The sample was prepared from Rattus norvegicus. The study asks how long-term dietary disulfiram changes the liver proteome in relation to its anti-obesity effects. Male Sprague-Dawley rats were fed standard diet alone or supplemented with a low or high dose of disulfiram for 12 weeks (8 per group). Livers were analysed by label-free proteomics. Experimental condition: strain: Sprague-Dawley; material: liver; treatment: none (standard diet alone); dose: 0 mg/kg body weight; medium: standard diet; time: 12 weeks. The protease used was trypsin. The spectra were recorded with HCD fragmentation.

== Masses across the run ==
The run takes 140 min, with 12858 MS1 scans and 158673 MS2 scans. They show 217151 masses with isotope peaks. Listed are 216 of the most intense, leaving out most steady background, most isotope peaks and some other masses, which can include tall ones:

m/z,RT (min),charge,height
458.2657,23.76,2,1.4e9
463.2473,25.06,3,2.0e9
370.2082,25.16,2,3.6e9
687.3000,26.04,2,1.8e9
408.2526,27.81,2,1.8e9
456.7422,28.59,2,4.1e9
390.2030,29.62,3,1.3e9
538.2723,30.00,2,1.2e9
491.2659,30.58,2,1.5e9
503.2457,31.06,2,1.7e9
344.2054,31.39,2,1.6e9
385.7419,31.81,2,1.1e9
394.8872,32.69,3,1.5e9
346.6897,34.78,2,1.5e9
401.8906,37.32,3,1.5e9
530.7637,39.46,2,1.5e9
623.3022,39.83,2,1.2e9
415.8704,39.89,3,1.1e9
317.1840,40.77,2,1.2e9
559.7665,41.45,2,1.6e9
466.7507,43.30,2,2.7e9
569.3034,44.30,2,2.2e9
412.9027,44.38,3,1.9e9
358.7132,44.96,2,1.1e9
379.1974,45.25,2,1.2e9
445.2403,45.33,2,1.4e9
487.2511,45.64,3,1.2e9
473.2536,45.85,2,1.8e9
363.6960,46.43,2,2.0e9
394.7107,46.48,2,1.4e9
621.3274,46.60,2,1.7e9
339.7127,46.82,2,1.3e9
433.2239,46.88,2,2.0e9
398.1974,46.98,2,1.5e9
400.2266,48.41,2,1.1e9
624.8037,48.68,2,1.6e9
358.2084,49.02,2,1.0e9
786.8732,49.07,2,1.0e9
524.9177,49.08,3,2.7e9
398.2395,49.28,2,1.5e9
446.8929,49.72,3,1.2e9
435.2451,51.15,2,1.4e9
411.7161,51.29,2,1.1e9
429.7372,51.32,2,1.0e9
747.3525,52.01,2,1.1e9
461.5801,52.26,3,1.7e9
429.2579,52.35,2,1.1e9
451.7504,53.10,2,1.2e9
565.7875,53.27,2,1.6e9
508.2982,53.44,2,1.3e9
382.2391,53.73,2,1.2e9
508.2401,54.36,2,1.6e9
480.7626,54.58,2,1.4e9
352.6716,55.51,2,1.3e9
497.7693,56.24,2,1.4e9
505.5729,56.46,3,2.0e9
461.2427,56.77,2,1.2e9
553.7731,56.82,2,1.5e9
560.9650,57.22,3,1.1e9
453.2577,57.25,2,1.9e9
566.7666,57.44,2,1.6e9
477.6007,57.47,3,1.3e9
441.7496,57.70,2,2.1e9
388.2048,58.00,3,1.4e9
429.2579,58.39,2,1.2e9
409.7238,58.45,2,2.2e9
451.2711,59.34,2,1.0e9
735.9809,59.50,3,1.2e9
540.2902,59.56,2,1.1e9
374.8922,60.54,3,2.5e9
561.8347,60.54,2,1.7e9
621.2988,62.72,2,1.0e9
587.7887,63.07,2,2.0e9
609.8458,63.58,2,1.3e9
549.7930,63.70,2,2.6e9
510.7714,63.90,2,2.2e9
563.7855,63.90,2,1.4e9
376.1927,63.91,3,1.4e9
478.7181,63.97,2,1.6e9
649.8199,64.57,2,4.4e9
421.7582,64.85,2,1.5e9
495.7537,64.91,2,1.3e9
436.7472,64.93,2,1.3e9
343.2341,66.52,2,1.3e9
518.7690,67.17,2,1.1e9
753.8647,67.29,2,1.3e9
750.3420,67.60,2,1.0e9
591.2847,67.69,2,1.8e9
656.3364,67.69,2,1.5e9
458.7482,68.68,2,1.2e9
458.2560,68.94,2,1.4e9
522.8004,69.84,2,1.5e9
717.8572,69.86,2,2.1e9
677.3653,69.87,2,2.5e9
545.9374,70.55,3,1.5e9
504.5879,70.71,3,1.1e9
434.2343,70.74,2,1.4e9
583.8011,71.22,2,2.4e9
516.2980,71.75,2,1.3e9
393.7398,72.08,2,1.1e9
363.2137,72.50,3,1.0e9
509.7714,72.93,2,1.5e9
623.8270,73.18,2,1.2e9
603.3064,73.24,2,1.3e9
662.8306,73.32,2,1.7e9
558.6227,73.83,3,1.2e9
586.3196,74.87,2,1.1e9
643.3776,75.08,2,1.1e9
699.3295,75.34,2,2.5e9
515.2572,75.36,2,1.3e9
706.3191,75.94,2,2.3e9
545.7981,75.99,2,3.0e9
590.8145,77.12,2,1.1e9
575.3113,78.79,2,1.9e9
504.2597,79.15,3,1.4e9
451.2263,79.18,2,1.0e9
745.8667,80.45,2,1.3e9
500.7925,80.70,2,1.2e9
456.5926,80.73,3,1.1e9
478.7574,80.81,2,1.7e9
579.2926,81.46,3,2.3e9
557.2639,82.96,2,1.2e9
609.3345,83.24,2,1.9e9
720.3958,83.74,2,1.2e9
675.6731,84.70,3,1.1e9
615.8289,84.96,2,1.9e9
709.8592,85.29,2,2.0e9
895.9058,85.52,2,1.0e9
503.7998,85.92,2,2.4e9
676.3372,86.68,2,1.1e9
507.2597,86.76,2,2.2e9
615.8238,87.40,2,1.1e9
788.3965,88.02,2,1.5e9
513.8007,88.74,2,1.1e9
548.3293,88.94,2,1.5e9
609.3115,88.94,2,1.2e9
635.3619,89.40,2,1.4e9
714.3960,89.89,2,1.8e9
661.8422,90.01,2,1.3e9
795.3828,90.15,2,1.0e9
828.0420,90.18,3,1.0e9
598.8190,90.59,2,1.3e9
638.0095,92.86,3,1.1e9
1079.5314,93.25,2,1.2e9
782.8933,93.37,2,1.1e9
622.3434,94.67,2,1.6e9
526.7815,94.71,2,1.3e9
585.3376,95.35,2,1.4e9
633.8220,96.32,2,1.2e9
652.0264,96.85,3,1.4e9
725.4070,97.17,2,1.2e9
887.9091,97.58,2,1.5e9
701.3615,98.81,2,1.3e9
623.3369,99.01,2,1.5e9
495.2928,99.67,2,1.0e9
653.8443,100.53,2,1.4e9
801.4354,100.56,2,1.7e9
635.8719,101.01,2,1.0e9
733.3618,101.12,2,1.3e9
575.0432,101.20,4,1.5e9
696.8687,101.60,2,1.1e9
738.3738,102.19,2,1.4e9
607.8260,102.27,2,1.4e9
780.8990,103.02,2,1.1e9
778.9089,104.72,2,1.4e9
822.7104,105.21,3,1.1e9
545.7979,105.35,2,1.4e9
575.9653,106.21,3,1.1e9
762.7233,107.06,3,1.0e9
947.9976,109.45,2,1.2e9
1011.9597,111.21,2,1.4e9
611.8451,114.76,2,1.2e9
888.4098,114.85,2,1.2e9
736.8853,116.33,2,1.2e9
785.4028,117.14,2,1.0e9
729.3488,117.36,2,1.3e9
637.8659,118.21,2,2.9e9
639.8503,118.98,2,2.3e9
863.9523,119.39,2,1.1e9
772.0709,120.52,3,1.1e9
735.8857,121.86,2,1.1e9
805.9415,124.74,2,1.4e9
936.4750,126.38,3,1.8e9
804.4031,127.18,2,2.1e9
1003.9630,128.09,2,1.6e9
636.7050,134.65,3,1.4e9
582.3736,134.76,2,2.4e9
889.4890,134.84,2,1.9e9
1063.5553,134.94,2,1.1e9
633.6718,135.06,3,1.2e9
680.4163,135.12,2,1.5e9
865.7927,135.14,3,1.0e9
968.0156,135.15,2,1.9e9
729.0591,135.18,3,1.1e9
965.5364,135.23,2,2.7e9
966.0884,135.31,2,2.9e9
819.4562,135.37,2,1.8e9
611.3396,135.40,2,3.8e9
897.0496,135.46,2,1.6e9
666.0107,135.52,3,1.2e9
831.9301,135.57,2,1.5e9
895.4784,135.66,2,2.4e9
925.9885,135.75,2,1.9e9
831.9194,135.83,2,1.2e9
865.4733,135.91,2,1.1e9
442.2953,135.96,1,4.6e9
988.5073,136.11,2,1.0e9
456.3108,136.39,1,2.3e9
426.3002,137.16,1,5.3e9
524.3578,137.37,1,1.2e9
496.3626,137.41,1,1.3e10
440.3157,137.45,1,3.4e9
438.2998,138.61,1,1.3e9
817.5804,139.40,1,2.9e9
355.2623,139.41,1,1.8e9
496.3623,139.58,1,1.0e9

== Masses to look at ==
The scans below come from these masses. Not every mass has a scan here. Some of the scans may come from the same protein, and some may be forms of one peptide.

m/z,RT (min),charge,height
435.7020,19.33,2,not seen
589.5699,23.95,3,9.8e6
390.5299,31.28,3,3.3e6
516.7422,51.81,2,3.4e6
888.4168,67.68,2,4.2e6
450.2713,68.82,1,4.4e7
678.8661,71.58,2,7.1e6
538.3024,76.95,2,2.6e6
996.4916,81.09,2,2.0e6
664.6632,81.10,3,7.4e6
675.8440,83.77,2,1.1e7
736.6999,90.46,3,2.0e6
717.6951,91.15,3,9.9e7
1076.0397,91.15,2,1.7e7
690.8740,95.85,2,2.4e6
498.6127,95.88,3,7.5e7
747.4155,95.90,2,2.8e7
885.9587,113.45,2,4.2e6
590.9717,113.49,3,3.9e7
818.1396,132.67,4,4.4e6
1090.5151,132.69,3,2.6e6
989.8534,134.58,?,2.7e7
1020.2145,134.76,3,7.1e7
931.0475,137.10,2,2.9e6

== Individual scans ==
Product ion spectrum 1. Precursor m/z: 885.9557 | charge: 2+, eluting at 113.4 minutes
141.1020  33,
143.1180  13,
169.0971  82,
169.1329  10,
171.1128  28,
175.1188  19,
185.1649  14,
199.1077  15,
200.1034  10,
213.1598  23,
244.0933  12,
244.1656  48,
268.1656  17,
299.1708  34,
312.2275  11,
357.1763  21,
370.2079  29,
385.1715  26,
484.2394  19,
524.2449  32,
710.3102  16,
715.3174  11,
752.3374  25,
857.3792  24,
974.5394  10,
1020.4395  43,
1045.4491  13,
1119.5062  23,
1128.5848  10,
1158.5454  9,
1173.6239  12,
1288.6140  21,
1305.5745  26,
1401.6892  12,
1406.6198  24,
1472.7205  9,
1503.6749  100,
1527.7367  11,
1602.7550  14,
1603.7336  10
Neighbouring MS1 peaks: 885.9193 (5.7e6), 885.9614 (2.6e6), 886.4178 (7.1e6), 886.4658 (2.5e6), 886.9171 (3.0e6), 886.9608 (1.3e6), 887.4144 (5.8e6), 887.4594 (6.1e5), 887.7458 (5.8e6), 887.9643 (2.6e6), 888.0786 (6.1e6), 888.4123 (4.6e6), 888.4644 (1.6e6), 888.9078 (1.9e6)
Rank 1: AVQALC(cam)AVYEHWVPK 90%
Annotated peaks: 244.1656 [y2+]; 299.1708 [b3+]; 370.2079 [b4+]; 171.1128 [b2+]; 1288.6140 [y10+]; 143.1180 [a2+]; 1401.6892 [y11+]; 1527.7367 [b13+]; 1128.5848 [y9+]; 1472.7205 [y12+]
Likely also present: APVPTGEVYFADSFDR [z=2] - 169.0971 [b2+]; 175.1188 [y1+]; 268.1656 [b3+]; 524.2449 [y4+]; 710.3102 [y6+]; 857.3792 [y7+]; 1020.4395 [y8+]; 1119.5062 [y9+]; 1305.5745 [y11+]; 1406.6198 [y12+]; 1503.6749 [y13+]

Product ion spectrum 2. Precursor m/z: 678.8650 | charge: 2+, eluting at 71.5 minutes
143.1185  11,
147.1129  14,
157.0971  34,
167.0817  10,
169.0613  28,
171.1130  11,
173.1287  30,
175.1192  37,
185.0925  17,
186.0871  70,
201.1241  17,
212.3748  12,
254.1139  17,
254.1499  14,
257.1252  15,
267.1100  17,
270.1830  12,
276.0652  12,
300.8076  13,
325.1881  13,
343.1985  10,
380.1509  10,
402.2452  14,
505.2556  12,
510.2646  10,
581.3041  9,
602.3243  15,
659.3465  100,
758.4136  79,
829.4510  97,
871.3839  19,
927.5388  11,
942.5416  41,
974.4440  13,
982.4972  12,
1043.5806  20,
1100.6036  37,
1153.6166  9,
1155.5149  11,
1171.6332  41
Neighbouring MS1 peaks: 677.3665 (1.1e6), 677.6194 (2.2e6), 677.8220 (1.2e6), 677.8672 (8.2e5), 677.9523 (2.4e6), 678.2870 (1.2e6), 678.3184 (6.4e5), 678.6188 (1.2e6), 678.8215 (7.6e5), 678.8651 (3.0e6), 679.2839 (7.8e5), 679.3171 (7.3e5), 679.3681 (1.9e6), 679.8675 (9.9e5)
Rank 1: GQAGTLAVGAEGGLR 99%
Annotated peaks: 659.3465 [y7+]; 829.4510 [y9+]; 758.4136 [y8+]; 186.0871 [b2+]; 1171.6332 [y13+]; 942.5416 [y10+]; 175.1192 [y1+]; 1100.6036 [y12+]; 157.0971 [int VG]; 169.0613 [b2-NH3+]; 1043.5806 [y11+]; 257.1252 [b3+]; 602.3243 [y6+]; 402.2452 [y4+]; 171.1130 [int AV]; 143.1185 [int AV-CO]; 510.2646 [b6-H2O+]; 343.1985 [int AGTL]; 581.3041 [b7-H2O+]

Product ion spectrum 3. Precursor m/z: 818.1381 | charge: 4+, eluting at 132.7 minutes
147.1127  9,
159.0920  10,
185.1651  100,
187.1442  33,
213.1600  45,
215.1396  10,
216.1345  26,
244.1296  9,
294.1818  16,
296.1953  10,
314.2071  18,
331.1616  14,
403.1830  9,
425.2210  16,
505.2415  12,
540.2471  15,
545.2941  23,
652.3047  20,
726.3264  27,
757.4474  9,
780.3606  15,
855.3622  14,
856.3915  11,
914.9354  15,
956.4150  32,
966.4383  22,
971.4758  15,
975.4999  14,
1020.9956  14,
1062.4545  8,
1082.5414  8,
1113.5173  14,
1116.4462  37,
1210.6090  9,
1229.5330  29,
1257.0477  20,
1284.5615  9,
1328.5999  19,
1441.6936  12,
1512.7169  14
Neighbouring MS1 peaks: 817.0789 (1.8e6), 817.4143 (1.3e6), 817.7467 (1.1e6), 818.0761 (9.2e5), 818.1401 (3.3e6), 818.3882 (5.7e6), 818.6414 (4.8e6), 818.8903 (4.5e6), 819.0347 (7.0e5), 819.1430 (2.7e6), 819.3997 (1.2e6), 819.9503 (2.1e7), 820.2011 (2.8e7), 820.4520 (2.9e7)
Rank 1: LVTISKDPYEAC(cam)DGAHALVIC(cam)TEWDMFK 99%
Annotated peaks: 185.1651 [a2+]; 213.1600 [b2+]; 1116.4462 [y8+]; 187.1442 [int TI-CO]; 956.4150 [y7+]; 1229.5330 [y9+]; 726.3264 [y5+]; 216.1345 [int SK]; 1257.0477 [y21++]; 1328.5999 [y10+]; 314.2071 [b3+]; 294.1818 [y2+]; 425.2210 [y3+]; 971.4758 [b18++]; 540.2471 [y4+]; 914.9354 [b17++]; 1020.9956 [b19++]; 855.3622 [y6+]; 331.1616 [int SKD]; 1512.7169 [y12+]; 1441.6936 [y11+]; 296.1953 [b3-H2O+]; 215.1396 [int TI]; 159.0920 [imm(W)]; 244.1296 [int KD]; 757.4474 [b7+]; 147.1127 [y1+]; 1062.4545 [y18++]

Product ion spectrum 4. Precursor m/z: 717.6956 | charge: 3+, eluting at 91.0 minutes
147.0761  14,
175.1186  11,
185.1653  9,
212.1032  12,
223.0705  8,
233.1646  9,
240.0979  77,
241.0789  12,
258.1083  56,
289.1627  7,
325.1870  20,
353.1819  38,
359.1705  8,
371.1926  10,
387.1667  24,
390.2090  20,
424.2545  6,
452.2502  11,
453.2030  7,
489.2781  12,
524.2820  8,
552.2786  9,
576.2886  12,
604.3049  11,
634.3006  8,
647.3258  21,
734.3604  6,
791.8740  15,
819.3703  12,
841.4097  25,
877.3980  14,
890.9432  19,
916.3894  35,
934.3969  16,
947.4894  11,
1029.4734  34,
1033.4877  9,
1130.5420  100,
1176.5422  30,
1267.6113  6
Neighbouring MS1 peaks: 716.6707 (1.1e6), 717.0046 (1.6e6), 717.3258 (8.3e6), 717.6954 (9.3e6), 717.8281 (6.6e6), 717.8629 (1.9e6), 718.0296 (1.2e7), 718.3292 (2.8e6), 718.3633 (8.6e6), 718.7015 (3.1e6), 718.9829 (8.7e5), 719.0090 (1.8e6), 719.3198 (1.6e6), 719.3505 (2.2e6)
Rank 1: EQIVVDLSHPGVSADDQVSR 98%
Annotated peaks: 1130.5420 [y11+]; 240.0979 [b2-H2O+]; 258.1083 [b2+]; 353.1819 [b3-H2O+]; 841.4097 [y16++]; 890.9432 [y17++]; 791.8740 [y15++]; 877.3980 [y8+]; 489.2781 [y4+]; 241.0789 [b2-NH3+]; 452.2502 [b4-H2O+]; 604.3049 [y5+]; 175.1186 [y1+]; 947.4894 [y18++]; 371.1926 [b3+]; 1033.4877 [y10+]; 634.3006 [y12++]; 1267.6113 [y12+]; 734.3604 [y14++]

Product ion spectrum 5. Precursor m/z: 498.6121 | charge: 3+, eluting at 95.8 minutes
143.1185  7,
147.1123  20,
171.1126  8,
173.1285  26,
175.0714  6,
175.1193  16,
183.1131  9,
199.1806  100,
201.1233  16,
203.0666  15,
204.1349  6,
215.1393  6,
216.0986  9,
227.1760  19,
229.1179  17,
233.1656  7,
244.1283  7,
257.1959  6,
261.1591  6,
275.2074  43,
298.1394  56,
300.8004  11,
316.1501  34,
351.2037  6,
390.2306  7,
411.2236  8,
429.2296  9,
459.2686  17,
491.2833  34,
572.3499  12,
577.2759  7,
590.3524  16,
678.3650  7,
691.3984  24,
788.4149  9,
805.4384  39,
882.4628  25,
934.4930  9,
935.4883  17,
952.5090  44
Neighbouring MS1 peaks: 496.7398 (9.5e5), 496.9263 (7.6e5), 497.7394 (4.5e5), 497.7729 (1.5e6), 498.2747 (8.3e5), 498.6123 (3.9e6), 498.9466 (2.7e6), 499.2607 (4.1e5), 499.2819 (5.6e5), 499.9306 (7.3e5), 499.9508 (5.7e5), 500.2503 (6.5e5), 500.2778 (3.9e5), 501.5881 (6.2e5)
Rank 1: IIDSLFNTVTDKK 99%
Annotated peaks: 199.1806 [a2+]; 298.1394 [int IDS-H2O]; 952.5090 [y8+]; 275.2074 [y2+]; 805.4384 [y7+]; 491.2833 [y4+]; 316.1501 [int IDS]; 173.1285 [int SL-CO]; 691.3984 [y6+]; 147.1123 [y1+]; 227.1760 [b2+]; 229.1179 [int ID]; 935.4883 [y8-NH3+]; 201.1233 [int SL]; 590.3524 [y5+]; 203.0666 [int DS]; 572.3499 [y5-H2O+]; 788.4149 [y7-NH3+]; 216.0986 [int NT]; 429.2296 [b4+]; 934.4930 [y8-H2O+]; 183.1131 [int SL-H2O]; 411.2236 [b4-H2O+]; 244.1283 [int DK]; 390.2306 [y3+]; 233.1656 [int LF-CO]; 261.1591 [int LF]; 257.1959 [y2-H2O+]; 175.0714 [int DS-CO]

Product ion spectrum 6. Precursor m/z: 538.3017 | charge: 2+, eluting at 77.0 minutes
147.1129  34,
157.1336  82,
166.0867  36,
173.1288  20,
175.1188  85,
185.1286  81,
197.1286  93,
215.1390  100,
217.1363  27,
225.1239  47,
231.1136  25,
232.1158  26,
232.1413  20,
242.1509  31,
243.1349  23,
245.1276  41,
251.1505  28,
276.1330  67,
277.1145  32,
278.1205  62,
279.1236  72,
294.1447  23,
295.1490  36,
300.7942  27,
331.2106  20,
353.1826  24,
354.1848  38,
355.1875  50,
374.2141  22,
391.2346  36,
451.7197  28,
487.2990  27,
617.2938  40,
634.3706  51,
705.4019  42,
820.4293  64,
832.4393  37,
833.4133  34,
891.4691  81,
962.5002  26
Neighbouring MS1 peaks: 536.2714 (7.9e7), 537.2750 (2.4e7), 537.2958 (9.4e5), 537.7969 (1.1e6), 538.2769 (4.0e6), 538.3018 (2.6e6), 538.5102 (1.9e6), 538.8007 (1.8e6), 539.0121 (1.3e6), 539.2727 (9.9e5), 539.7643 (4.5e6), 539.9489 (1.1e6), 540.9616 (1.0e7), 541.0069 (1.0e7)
Rank 1: LAAN(deam)AFLAQR 99%
Annotated peaks: 175.1188 [y1+]; 157.1336 [a2+]; 185.1286 [b2+]; 891.4691 [y8+]; 820.4293 [y7+]; 634.3706 [y5+]; 705.4019 [y6+]; 487.2990 [y4+]; 962.5002 [y9+]; 353.1826 [b4-H2O+]; 374.2141 [y3+]

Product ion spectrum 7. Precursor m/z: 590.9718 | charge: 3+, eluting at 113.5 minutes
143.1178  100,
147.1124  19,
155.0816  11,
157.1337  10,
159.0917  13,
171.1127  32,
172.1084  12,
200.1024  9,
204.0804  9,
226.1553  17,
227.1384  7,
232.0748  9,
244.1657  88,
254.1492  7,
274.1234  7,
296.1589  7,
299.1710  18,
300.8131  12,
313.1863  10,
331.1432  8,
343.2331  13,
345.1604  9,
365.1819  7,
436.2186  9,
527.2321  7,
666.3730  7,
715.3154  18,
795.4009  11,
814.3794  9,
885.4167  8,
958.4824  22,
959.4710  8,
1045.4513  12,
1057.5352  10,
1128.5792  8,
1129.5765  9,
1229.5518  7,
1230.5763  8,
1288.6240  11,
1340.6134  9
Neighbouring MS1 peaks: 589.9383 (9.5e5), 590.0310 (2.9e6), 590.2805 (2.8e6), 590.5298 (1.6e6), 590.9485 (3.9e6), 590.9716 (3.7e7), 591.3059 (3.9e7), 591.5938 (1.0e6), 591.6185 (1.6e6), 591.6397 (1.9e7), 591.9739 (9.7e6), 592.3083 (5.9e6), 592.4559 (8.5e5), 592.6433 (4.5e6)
The same neutral mass as scan 1, at another charge and at about the same time. Recurring here: scan 1's b2+, b3+, y2+, y9+ and y10+.
Rank 1: AVQALC(cam)AVYEHWVPK 99%
Annotated peaks: 143.1178 [a2+]; 244.1657 [y2+]; 171.1127 [b2+]; 958.4824 [y7+]; 147.1124 [y1+]; 299.1710 [b3+]; 226.1553 [y2-H2O+]; 159.0917 [imm(W)]; 343.2331 [y3+]; 172.1084 [int QA-CO]; 795.4009 [y6+]; 1288.6240 [y10+]; 313.1863 [int QAL]; 1057.5352 [y8+]; 1129.5765 [y9+ isotope]; 204.0804 [int C(cam)A-CO]; 345.1604 [int ALC(cam)]; 232.0748 [int C(cam)A]; 200.1024 [int QA]; 331.1432 [int C(cam)AV]; 959.4710 [b9-NH3+]; 1128.5792 [y9+]; 666.3730 [y5+]; 274.1234 [int LC(cam)]; 227.1384 [y2-NH3+]

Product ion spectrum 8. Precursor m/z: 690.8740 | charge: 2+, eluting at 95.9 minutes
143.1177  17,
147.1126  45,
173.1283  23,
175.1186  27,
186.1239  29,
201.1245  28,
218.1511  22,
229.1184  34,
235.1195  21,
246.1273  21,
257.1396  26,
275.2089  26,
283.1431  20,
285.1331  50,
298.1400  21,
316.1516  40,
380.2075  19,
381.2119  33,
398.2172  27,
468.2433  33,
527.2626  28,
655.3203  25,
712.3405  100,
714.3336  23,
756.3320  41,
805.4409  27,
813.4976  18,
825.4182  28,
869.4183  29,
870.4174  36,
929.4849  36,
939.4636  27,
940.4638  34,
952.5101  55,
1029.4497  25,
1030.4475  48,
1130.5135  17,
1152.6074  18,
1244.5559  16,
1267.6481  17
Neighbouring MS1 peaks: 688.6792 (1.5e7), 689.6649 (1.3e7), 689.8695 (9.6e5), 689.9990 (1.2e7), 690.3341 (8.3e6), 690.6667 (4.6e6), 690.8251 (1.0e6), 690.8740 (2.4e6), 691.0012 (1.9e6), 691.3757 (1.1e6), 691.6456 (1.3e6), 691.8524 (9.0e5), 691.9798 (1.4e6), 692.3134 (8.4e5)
Against scan 5, this peptide measures about 113.08 Da lighter. The peaks in common include scan 5's y1+, y2+, y7+ and y8+. Moved by the same mass: that scan's b4+ to 316.1516 (b3+ here).
Rank 1: IDSLFNTVTDKK 99%
Annotated peaks: 952.5101 [y8+]; 147.1126 [y1+]; 316.1516 [b3+]; 229.1184 [b2+]; 468.2433 [y8-NH3++]; 201.1245 [a2+]; 805.4409 [y7+]; 275.2089 [y2+]; 298.1400 [b3-H2O+]; 1152.6074 [y10+]; 1267.6481 [y11+]

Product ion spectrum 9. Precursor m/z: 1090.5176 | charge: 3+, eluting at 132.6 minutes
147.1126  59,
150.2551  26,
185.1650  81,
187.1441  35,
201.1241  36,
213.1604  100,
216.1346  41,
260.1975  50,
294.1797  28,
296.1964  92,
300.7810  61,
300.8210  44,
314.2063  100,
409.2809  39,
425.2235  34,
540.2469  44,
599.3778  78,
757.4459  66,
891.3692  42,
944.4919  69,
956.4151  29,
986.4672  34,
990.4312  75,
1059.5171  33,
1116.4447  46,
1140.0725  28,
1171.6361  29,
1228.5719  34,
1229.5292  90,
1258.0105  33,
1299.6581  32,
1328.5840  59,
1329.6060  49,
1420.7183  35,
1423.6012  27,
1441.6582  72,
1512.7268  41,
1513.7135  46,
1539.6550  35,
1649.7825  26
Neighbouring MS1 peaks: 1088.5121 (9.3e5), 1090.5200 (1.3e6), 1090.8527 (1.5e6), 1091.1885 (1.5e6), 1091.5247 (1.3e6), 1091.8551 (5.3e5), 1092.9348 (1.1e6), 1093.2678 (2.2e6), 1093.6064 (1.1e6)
The same neutral mass as scan 3, in a different charge state and at about the same time. Shared peaks include scan 3's y2+, y3+, y4+, y7+, y8+, y9+, y10+ and y12+.
Rank 1: LVTISKDPYEAC(cam)DGAHALVIC(cam)TEWDMFK 99%
Annotated peaks: 213.1604 [b2+]; 314.2063 [b3+]; 296.1964 [b3-H2O+]; 1229.5292 [y9+]; 185.1650 [a2+]; 1441.6582 [y11+]; 757.4459 [b7+]; 147.1126 [y1+]; 1328.5840 [y10+]; 1116.4447 [y8+]; 540.2469 [y4+]; 216.1346 [int SK]; 1512.7268 [y12+]; 409.2809 [b4-H2O+]; 201.1241 [int VT]; 425.2235 [y3+]; 956.4151 [y7+]; 294.1797 [y2+]; 1649.7825 [y13+]

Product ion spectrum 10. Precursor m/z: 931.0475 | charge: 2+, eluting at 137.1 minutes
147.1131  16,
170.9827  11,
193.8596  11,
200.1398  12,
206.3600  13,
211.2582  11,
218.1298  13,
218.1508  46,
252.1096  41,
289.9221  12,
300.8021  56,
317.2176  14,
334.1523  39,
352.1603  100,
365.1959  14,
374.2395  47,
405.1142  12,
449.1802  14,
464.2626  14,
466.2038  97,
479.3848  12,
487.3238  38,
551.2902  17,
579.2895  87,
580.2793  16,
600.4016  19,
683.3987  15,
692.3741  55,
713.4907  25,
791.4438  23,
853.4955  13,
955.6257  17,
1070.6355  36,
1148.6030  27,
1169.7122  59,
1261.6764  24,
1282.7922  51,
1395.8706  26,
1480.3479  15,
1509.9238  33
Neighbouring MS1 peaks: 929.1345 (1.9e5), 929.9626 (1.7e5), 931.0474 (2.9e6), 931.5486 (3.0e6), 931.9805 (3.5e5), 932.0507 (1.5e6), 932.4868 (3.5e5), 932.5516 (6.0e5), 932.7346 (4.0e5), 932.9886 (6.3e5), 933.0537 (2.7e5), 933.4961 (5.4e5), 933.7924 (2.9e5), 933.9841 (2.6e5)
Rank 1: DVHNLLVDLELLLGVAK 99%
Annotated peaks: 352.1603 [b3+]; 466.2038 [b4+]; 579.2895 [b5+]; 1169.7122 [y11+]; 692.3741 [b6+]; 1282.7922 [y12+]; 374.2395 [y4+]; 218.1508 [y2+]; 252.1096 [int HN]; 334.1523 [b3-H2O+]; 487.3238 [y5+]; 1070.6355 [y10+]; 1509.9238 [y14+]; 1148.6030 [b10+]; 1395.8706 [y13+]; 713.4907 [y7+]; 1261.6764 [b11+]; 791.4438 [b7+]; 600.4016 [y6+]; 955.6257 [y9+]; 551.2902 [a5+]; 147.1131 [y1+]; 317.2176 [y3+]; 365.1959 [int HNL]; 449.1802 [b4-NH3+]; 464.2626 [int VHNL]; 200.1398 [y2-H2O+]

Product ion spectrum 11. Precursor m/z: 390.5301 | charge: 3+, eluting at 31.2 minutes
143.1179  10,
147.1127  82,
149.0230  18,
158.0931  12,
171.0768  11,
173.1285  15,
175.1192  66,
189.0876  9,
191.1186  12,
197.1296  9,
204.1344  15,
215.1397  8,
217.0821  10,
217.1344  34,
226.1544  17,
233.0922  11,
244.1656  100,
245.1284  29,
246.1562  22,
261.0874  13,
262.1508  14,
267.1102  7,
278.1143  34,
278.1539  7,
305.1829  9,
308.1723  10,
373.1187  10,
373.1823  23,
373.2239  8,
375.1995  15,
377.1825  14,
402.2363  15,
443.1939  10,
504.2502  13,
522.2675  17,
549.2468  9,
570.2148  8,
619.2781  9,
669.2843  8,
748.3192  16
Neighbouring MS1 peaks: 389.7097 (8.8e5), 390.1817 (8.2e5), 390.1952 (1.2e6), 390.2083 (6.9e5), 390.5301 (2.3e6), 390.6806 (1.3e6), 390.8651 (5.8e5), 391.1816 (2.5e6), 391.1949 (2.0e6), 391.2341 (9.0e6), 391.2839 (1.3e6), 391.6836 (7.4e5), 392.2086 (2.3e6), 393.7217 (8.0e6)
Rank 1: TSDHEVVPTGK 99%
Annotated peaks: 147.1127 [y1+]; 204.1344 [y2+]; 402.2363 [y4+]; 171.0768 [b2-H2O+]; 189.0876 [b2+]; 305.1829 [y3+]; 669.2843 [b6+]; 570.2148 [b5+]

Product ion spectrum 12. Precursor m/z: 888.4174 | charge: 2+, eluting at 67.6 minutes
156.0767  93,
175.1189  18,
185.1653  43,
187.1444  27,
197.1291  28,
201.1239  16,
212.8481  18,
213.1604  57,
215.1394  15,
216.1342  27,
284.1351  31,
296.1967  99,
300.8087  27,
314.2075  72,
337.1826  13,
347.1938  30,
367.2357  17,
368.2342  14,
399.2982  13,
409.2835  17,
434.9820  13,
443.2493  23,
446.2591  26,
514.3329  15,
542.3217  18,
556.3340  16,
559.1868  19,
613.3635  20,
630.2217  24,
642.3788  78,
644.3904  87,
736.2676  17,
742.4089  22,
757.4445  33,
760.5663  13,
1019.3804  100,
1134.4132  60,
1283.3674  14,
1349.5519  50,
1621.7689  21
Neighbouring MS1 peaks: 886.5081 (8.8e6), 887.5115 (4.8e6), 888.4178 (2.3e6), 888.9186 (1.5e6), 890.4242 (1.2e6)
Against scan 3, this peptide measures about 1493.70 Da lighter. Shared peaks include that scan's b2+, b3+ and b7+.
Rank 1: LVTISKDPYEAC(cam)DGAH 99%
Annotated peaks: 1019.3804 [y9+]; 296.1967 [b3-H2O+]; 156.0767 [y1+]; 314.2075 [b3+]; 1134.4132 [y10+]; 213.1604 [b2+]; 1349.5519 [y12+]; 185.1653 [a2+]; 757.4445 [b7+]; 284.1351 [y3+]; 197.1291 [int TI-H2O]; 216.1342 [int SK]; 187.1444 [int TI-CO]; 630.2217 [y6+]; 559.1868 [y5+]; 409.2835 [b4-H2O+]; 201.1239 [int VT]; 215.1394 [int TI]; 514.3329 [b5+]

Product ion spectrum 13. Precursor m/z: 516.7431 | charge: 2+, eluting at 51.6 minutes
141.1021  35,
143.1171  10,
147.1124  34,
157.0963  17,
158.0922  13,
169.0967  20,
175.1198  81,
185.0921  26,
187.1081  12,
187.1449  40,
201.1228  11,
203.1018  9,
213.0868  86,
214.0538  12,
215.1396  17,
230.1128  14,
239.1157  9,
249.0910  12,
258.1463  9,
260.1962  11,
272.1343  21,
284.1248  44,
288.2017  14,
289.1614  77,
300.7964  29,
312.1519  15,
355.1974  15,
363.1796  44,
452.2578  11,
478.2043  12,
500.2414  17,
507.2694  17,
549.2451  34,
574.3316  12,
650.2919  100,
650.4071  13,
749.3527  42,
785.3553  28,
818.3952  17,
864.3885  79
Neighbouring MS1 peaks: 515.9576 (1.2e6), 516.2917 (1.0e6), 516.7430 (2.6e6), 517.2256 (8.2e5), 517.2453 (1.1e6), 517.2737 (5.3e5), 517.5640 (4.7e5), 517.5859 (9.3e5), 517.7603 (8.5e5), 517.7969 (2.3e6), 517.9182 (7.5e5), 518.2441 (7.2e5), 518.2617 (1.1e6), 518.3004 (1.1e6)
Rank 1: APDVTADMGR 99%
Annotated peaks: 650.2919 [y6+]; 213.0868 [int PD]; 175.1198 [y1+]; 864.3885 [y8+]; 363.1796 [y3+]; 284.1248 [b3+]; 749.3527 [y7+]; 141.1021 [a2+]; 549.2451 [y5+]; 185.0921 [int PD-CO]; 169.0967 [b2+]; 158.0922 [y1-NH3+]; 478.2043 [y4+]; 201.1228 [int VT]

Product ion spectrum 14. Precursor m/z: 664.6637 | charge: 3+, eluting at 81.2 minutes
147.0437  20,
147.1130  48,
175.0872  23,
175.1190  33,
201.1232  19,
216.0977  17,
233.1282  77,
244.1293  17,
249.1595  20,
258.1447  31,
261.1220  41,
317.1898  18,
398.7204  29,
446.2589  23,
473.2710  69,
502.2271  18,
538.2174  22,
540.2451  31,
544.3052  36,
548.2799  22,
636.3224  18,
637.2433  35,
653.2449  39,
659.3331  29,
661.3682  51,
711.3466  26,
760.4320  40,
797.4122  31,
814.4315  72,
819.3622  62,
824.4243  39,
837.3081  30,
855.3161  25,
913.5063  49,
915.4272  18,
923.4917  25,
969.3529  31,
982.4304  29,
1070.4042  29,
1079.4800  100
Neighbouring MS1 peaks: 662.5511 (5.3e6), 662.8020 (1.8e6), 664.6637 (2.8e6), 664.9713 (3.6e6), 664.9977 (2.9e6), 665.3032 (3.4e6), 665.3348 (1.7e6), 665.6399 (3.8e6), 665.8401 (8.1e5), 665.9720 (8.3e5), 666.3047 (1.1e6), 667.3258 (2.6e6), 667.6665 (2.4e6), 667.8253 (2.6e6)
Rank 1: KDLLTENVPYC(cam)DAPTQK 99%
Annotated peaks: 1079.4800 [y9+]; 233.1282 [int PY-CO]; 814.4315 [b7+]; 473.2710 [y4+]; 819.3622 [y7+]; 913.5063 [b8+]; 147.1130 [y1+]; 261.1220 [int PY]; 544.3052 [y5+]; 258.1447 [y2-NH3+]; 797.4122 [b7-NH3+]; 540.2451 [y9++]; 982.4304 [y8+]; 659.3331 [y6+]; 244.1293 [b2+]

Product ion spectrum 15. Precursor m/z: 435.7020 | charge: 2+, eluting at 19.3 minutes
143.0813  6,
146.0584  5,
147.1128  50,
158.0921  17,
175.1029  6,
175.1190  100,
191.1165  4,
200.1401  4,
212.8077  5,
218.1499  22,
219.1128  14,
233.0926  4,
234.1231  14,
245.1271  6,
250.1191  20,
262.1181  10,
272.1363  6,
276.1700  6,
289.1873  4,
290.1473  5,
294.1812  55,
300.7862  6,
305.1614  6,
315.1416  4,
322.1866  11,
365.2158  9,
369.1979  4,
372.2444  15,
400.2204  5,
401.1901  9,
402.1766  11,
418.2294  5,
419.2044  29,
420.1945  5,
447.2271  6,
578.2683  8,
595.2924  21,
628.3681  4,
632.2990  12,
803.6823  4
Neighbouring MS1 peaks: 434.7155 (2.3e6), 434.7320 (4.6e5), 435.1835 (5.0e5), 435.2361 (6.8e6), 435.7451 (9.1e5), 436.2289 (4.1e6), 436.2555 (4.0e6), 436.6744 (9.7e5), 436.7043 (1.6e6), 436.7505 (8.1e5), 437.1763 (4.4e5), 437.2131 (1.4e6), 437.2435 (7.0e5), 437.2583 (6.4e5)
Rank 1: unassigned

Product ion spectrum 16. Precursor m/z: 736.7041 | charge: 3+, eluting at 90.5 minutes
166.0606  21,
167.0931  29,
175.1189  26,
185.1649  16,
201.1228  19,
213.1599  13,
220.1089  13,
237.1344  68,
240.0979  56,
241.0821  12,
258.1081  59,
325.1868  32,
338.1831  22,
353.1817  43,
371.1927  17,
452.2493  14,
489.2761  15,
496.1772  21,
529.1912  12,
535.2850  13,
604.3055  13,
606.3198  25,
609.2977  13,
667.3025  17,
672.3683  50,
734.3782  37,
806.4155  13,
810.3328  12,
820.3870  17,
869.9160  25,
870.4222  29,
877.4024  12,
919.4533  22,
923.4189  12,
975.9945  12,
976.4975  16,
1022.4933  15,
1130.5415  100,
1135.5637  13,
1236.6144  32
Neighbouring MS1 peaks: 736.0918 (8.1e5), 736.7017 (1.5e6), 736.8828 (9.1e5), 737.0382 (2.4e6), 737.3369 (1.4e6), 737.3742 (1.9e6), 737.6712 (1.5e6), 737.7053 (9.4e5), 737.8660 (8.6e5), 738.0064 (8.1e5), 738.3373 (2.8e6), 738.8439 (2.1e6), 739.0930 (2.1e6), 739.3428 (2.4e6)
Rank 1: EQIVVDLSH(cam)PGVSADDQVSR 35%
Annotated peaks: 1130.5415 [y11+]; 258.1081 [b2+]; 240.0979 [b2-H2O+]; 353.1817 [b3-H2O+]; 870.4222 [y16++ isotope]; 175.1189 [y1+]; 869.9160 [y16++]; 919.4533 [y17++]; 201.1228 [int LS]; 371.1927 [b3+]; 820.3870 [y15++]; 976.4975 [y18++ isotope]; 185.1649 [int IV-CO]; 489.2761 [y4+]; 452.2493 [b4-H2O+]; 604.3055 [y5+]; 213.1599 [int IV]; 975.9945 [y18++]; 877.4024 [y8+]; 241.0821 [b2-NH3+]

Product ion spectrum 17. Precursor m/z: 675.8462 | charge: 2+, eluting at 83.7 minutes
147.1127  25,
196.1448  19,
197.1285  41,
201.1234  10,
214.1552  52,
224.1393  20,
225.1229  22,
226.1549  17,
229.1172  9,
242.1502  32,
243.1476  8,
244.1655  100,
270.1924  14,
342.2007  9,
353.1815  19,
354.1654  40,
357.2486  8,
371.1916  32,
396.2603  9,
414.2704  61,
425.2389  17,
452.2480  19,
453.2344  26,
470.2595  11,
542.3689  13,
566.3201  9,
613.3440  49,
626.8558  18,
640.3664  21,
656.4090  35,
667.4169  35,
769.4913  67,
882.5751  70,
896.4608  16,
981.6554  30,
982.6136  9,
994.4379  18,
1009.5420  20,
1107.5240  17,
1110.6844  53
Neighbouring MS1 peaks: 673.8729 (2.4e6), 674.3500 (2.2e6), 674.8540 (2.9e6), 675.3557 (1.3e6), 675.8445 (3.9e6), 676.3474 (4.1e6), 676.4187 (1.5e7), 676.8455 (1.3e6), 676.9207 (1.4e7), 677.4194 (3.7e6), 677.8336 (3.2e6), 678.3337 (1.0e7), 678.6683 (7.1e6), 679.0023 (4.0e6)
Rank 1: RIPYT(ph)PGEIPK 98%
Annotated peaks: 244.1655 [y2+]; 613.3440 [b5-H3PO4+]; 147.1127 [y1+]; 640.3664 [y6+]; 1009.5420 [b9-H3PO4+]; 626.8558 [prec-H3PO4++]; 994.4379 [b8+]; 226.1549 [y2-H2O+]; 1107.5240 [b9+]; 896.4608 [b8-H3PO4+]; 270.1924 [b2+]; 357.2486 [y3+]

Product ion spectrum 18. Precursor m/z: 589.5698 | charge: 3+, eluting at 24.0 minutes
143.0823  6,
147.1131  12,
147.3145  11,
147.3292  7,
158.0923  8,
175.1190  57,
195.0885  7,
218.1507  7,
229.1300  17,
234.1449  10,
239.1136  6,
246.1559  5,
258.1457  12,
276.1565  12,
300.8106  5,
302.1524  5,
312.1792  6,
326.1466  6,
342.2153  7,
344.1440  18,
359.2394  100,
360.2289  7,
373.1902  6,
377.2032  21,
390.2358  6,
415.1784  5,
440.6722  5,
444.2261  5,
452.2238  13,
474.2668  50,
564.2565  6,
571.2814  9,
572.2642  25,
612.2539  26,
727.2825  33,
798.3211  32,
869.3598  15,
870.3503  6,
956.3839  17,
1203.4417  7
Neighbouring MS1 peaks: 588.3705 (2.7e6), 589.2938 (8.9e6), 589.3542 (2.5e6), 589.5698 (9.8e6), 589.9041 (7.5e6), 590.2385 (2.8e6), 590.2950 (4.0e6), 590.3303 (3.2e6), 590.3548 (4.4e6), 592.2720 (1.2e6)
Rank 1: STHTHSC(cam)SAADC(cam)YNR 99%
Annotated peaks: 175.1190 [y1+]; 727.2825 [y5+]; 798.3211 [y6+]; 612.2539 [y4+]; 956.3839 [y8+]; 869.3598 [y7+]; 452.2238 [y3+]; 158.0923 [y1-NH3+]; 1203.4417 [y10+]; 326.1466 [b3+]; 564.2565 [b5+]; 440.6722 [b8-H2O++]

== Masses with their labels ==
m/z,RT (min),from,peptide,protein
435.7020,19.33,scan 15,unknown,-
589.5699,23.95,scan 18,STHTHSC(cam)SAADC(cam)YNR,"RCG31730, isoform CRA_b (A6JNL8)"
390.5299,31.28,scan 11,TSDHEVVPTGK,Pik3r4
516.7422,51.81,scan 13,APDVTADMGR,Man2c1
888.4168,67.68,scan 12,LVTISKDPYEAC(cam)DGAH,Ugdh
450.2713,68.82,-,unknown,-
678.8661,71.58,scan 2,GQAGTLAVGAEGGLR,Man2c1
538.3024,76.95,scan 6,LAAN(deam)AFLAQR,Ugdh
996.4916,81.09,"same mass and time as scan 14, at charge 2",KDLLTENVPYC(cam)DAPTQK,Lyrm7
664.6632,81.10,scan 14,KDLLTENVPYC(cam)DAPTQK,Lyrm7
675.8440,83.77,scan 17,RIPYT(ph)PGEIPK,Ugdh
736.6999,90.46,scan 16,EQIVVDLSH(cam)PGVSADDQVSR (only a guess),"Ugdh, if the peptide is right"
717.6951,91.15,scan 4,EQIVVDLSHPGVSADDQVSR,Ugdh
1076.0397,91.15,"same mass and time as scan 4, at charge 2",EQIVVDLSHPGVSADDQVSR,Ugdh
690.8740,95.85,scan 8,IDSLFNTVTDKK,Ugdh
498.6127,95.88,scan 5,IIDSLFNTVTDKK,Ugdh
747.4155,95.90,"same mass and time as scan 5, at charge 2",IIDSLFNTVTDKK,Ugdh
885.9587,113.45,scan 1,AVQALC(cam)AVYEHWVPK,Ugdh
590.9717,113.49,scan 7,AVQALC(cam)AVYEHWVPK,Ugdh
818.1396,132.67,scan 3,LVTISKDPYEAC(cam)DGAHALVIC(cam)TEWDMFK,Ugdh
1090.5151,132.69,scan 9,LVTISKDPYEAC(cam)DGAHALVIC(cam)TEWDMFK,Ugdh
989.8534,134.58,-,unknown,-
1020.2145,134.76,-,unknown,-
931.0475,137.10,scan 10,DVHNLLVDLELLLGVAK,Man2c1

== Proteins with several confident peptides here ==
- Scans 1, 3, 4, 5, 6, 7, 8, 9, 12 and 17: 8 peptides of UDP-glucose 6-dehydrogenase (Ugdh, O70199). These scans cover residues 191-205, 221-230, 318-330, 374-421 and 470-480 of its 493 residues. Scan 16 may belong here too.
- Scans 2, 10 and 13: 3 peptides of Alpha-mannosidase 2C1 (Man2c1, P21139). These scans cover residues 183-199, 754-768 and 892-901 of its 1040 residues.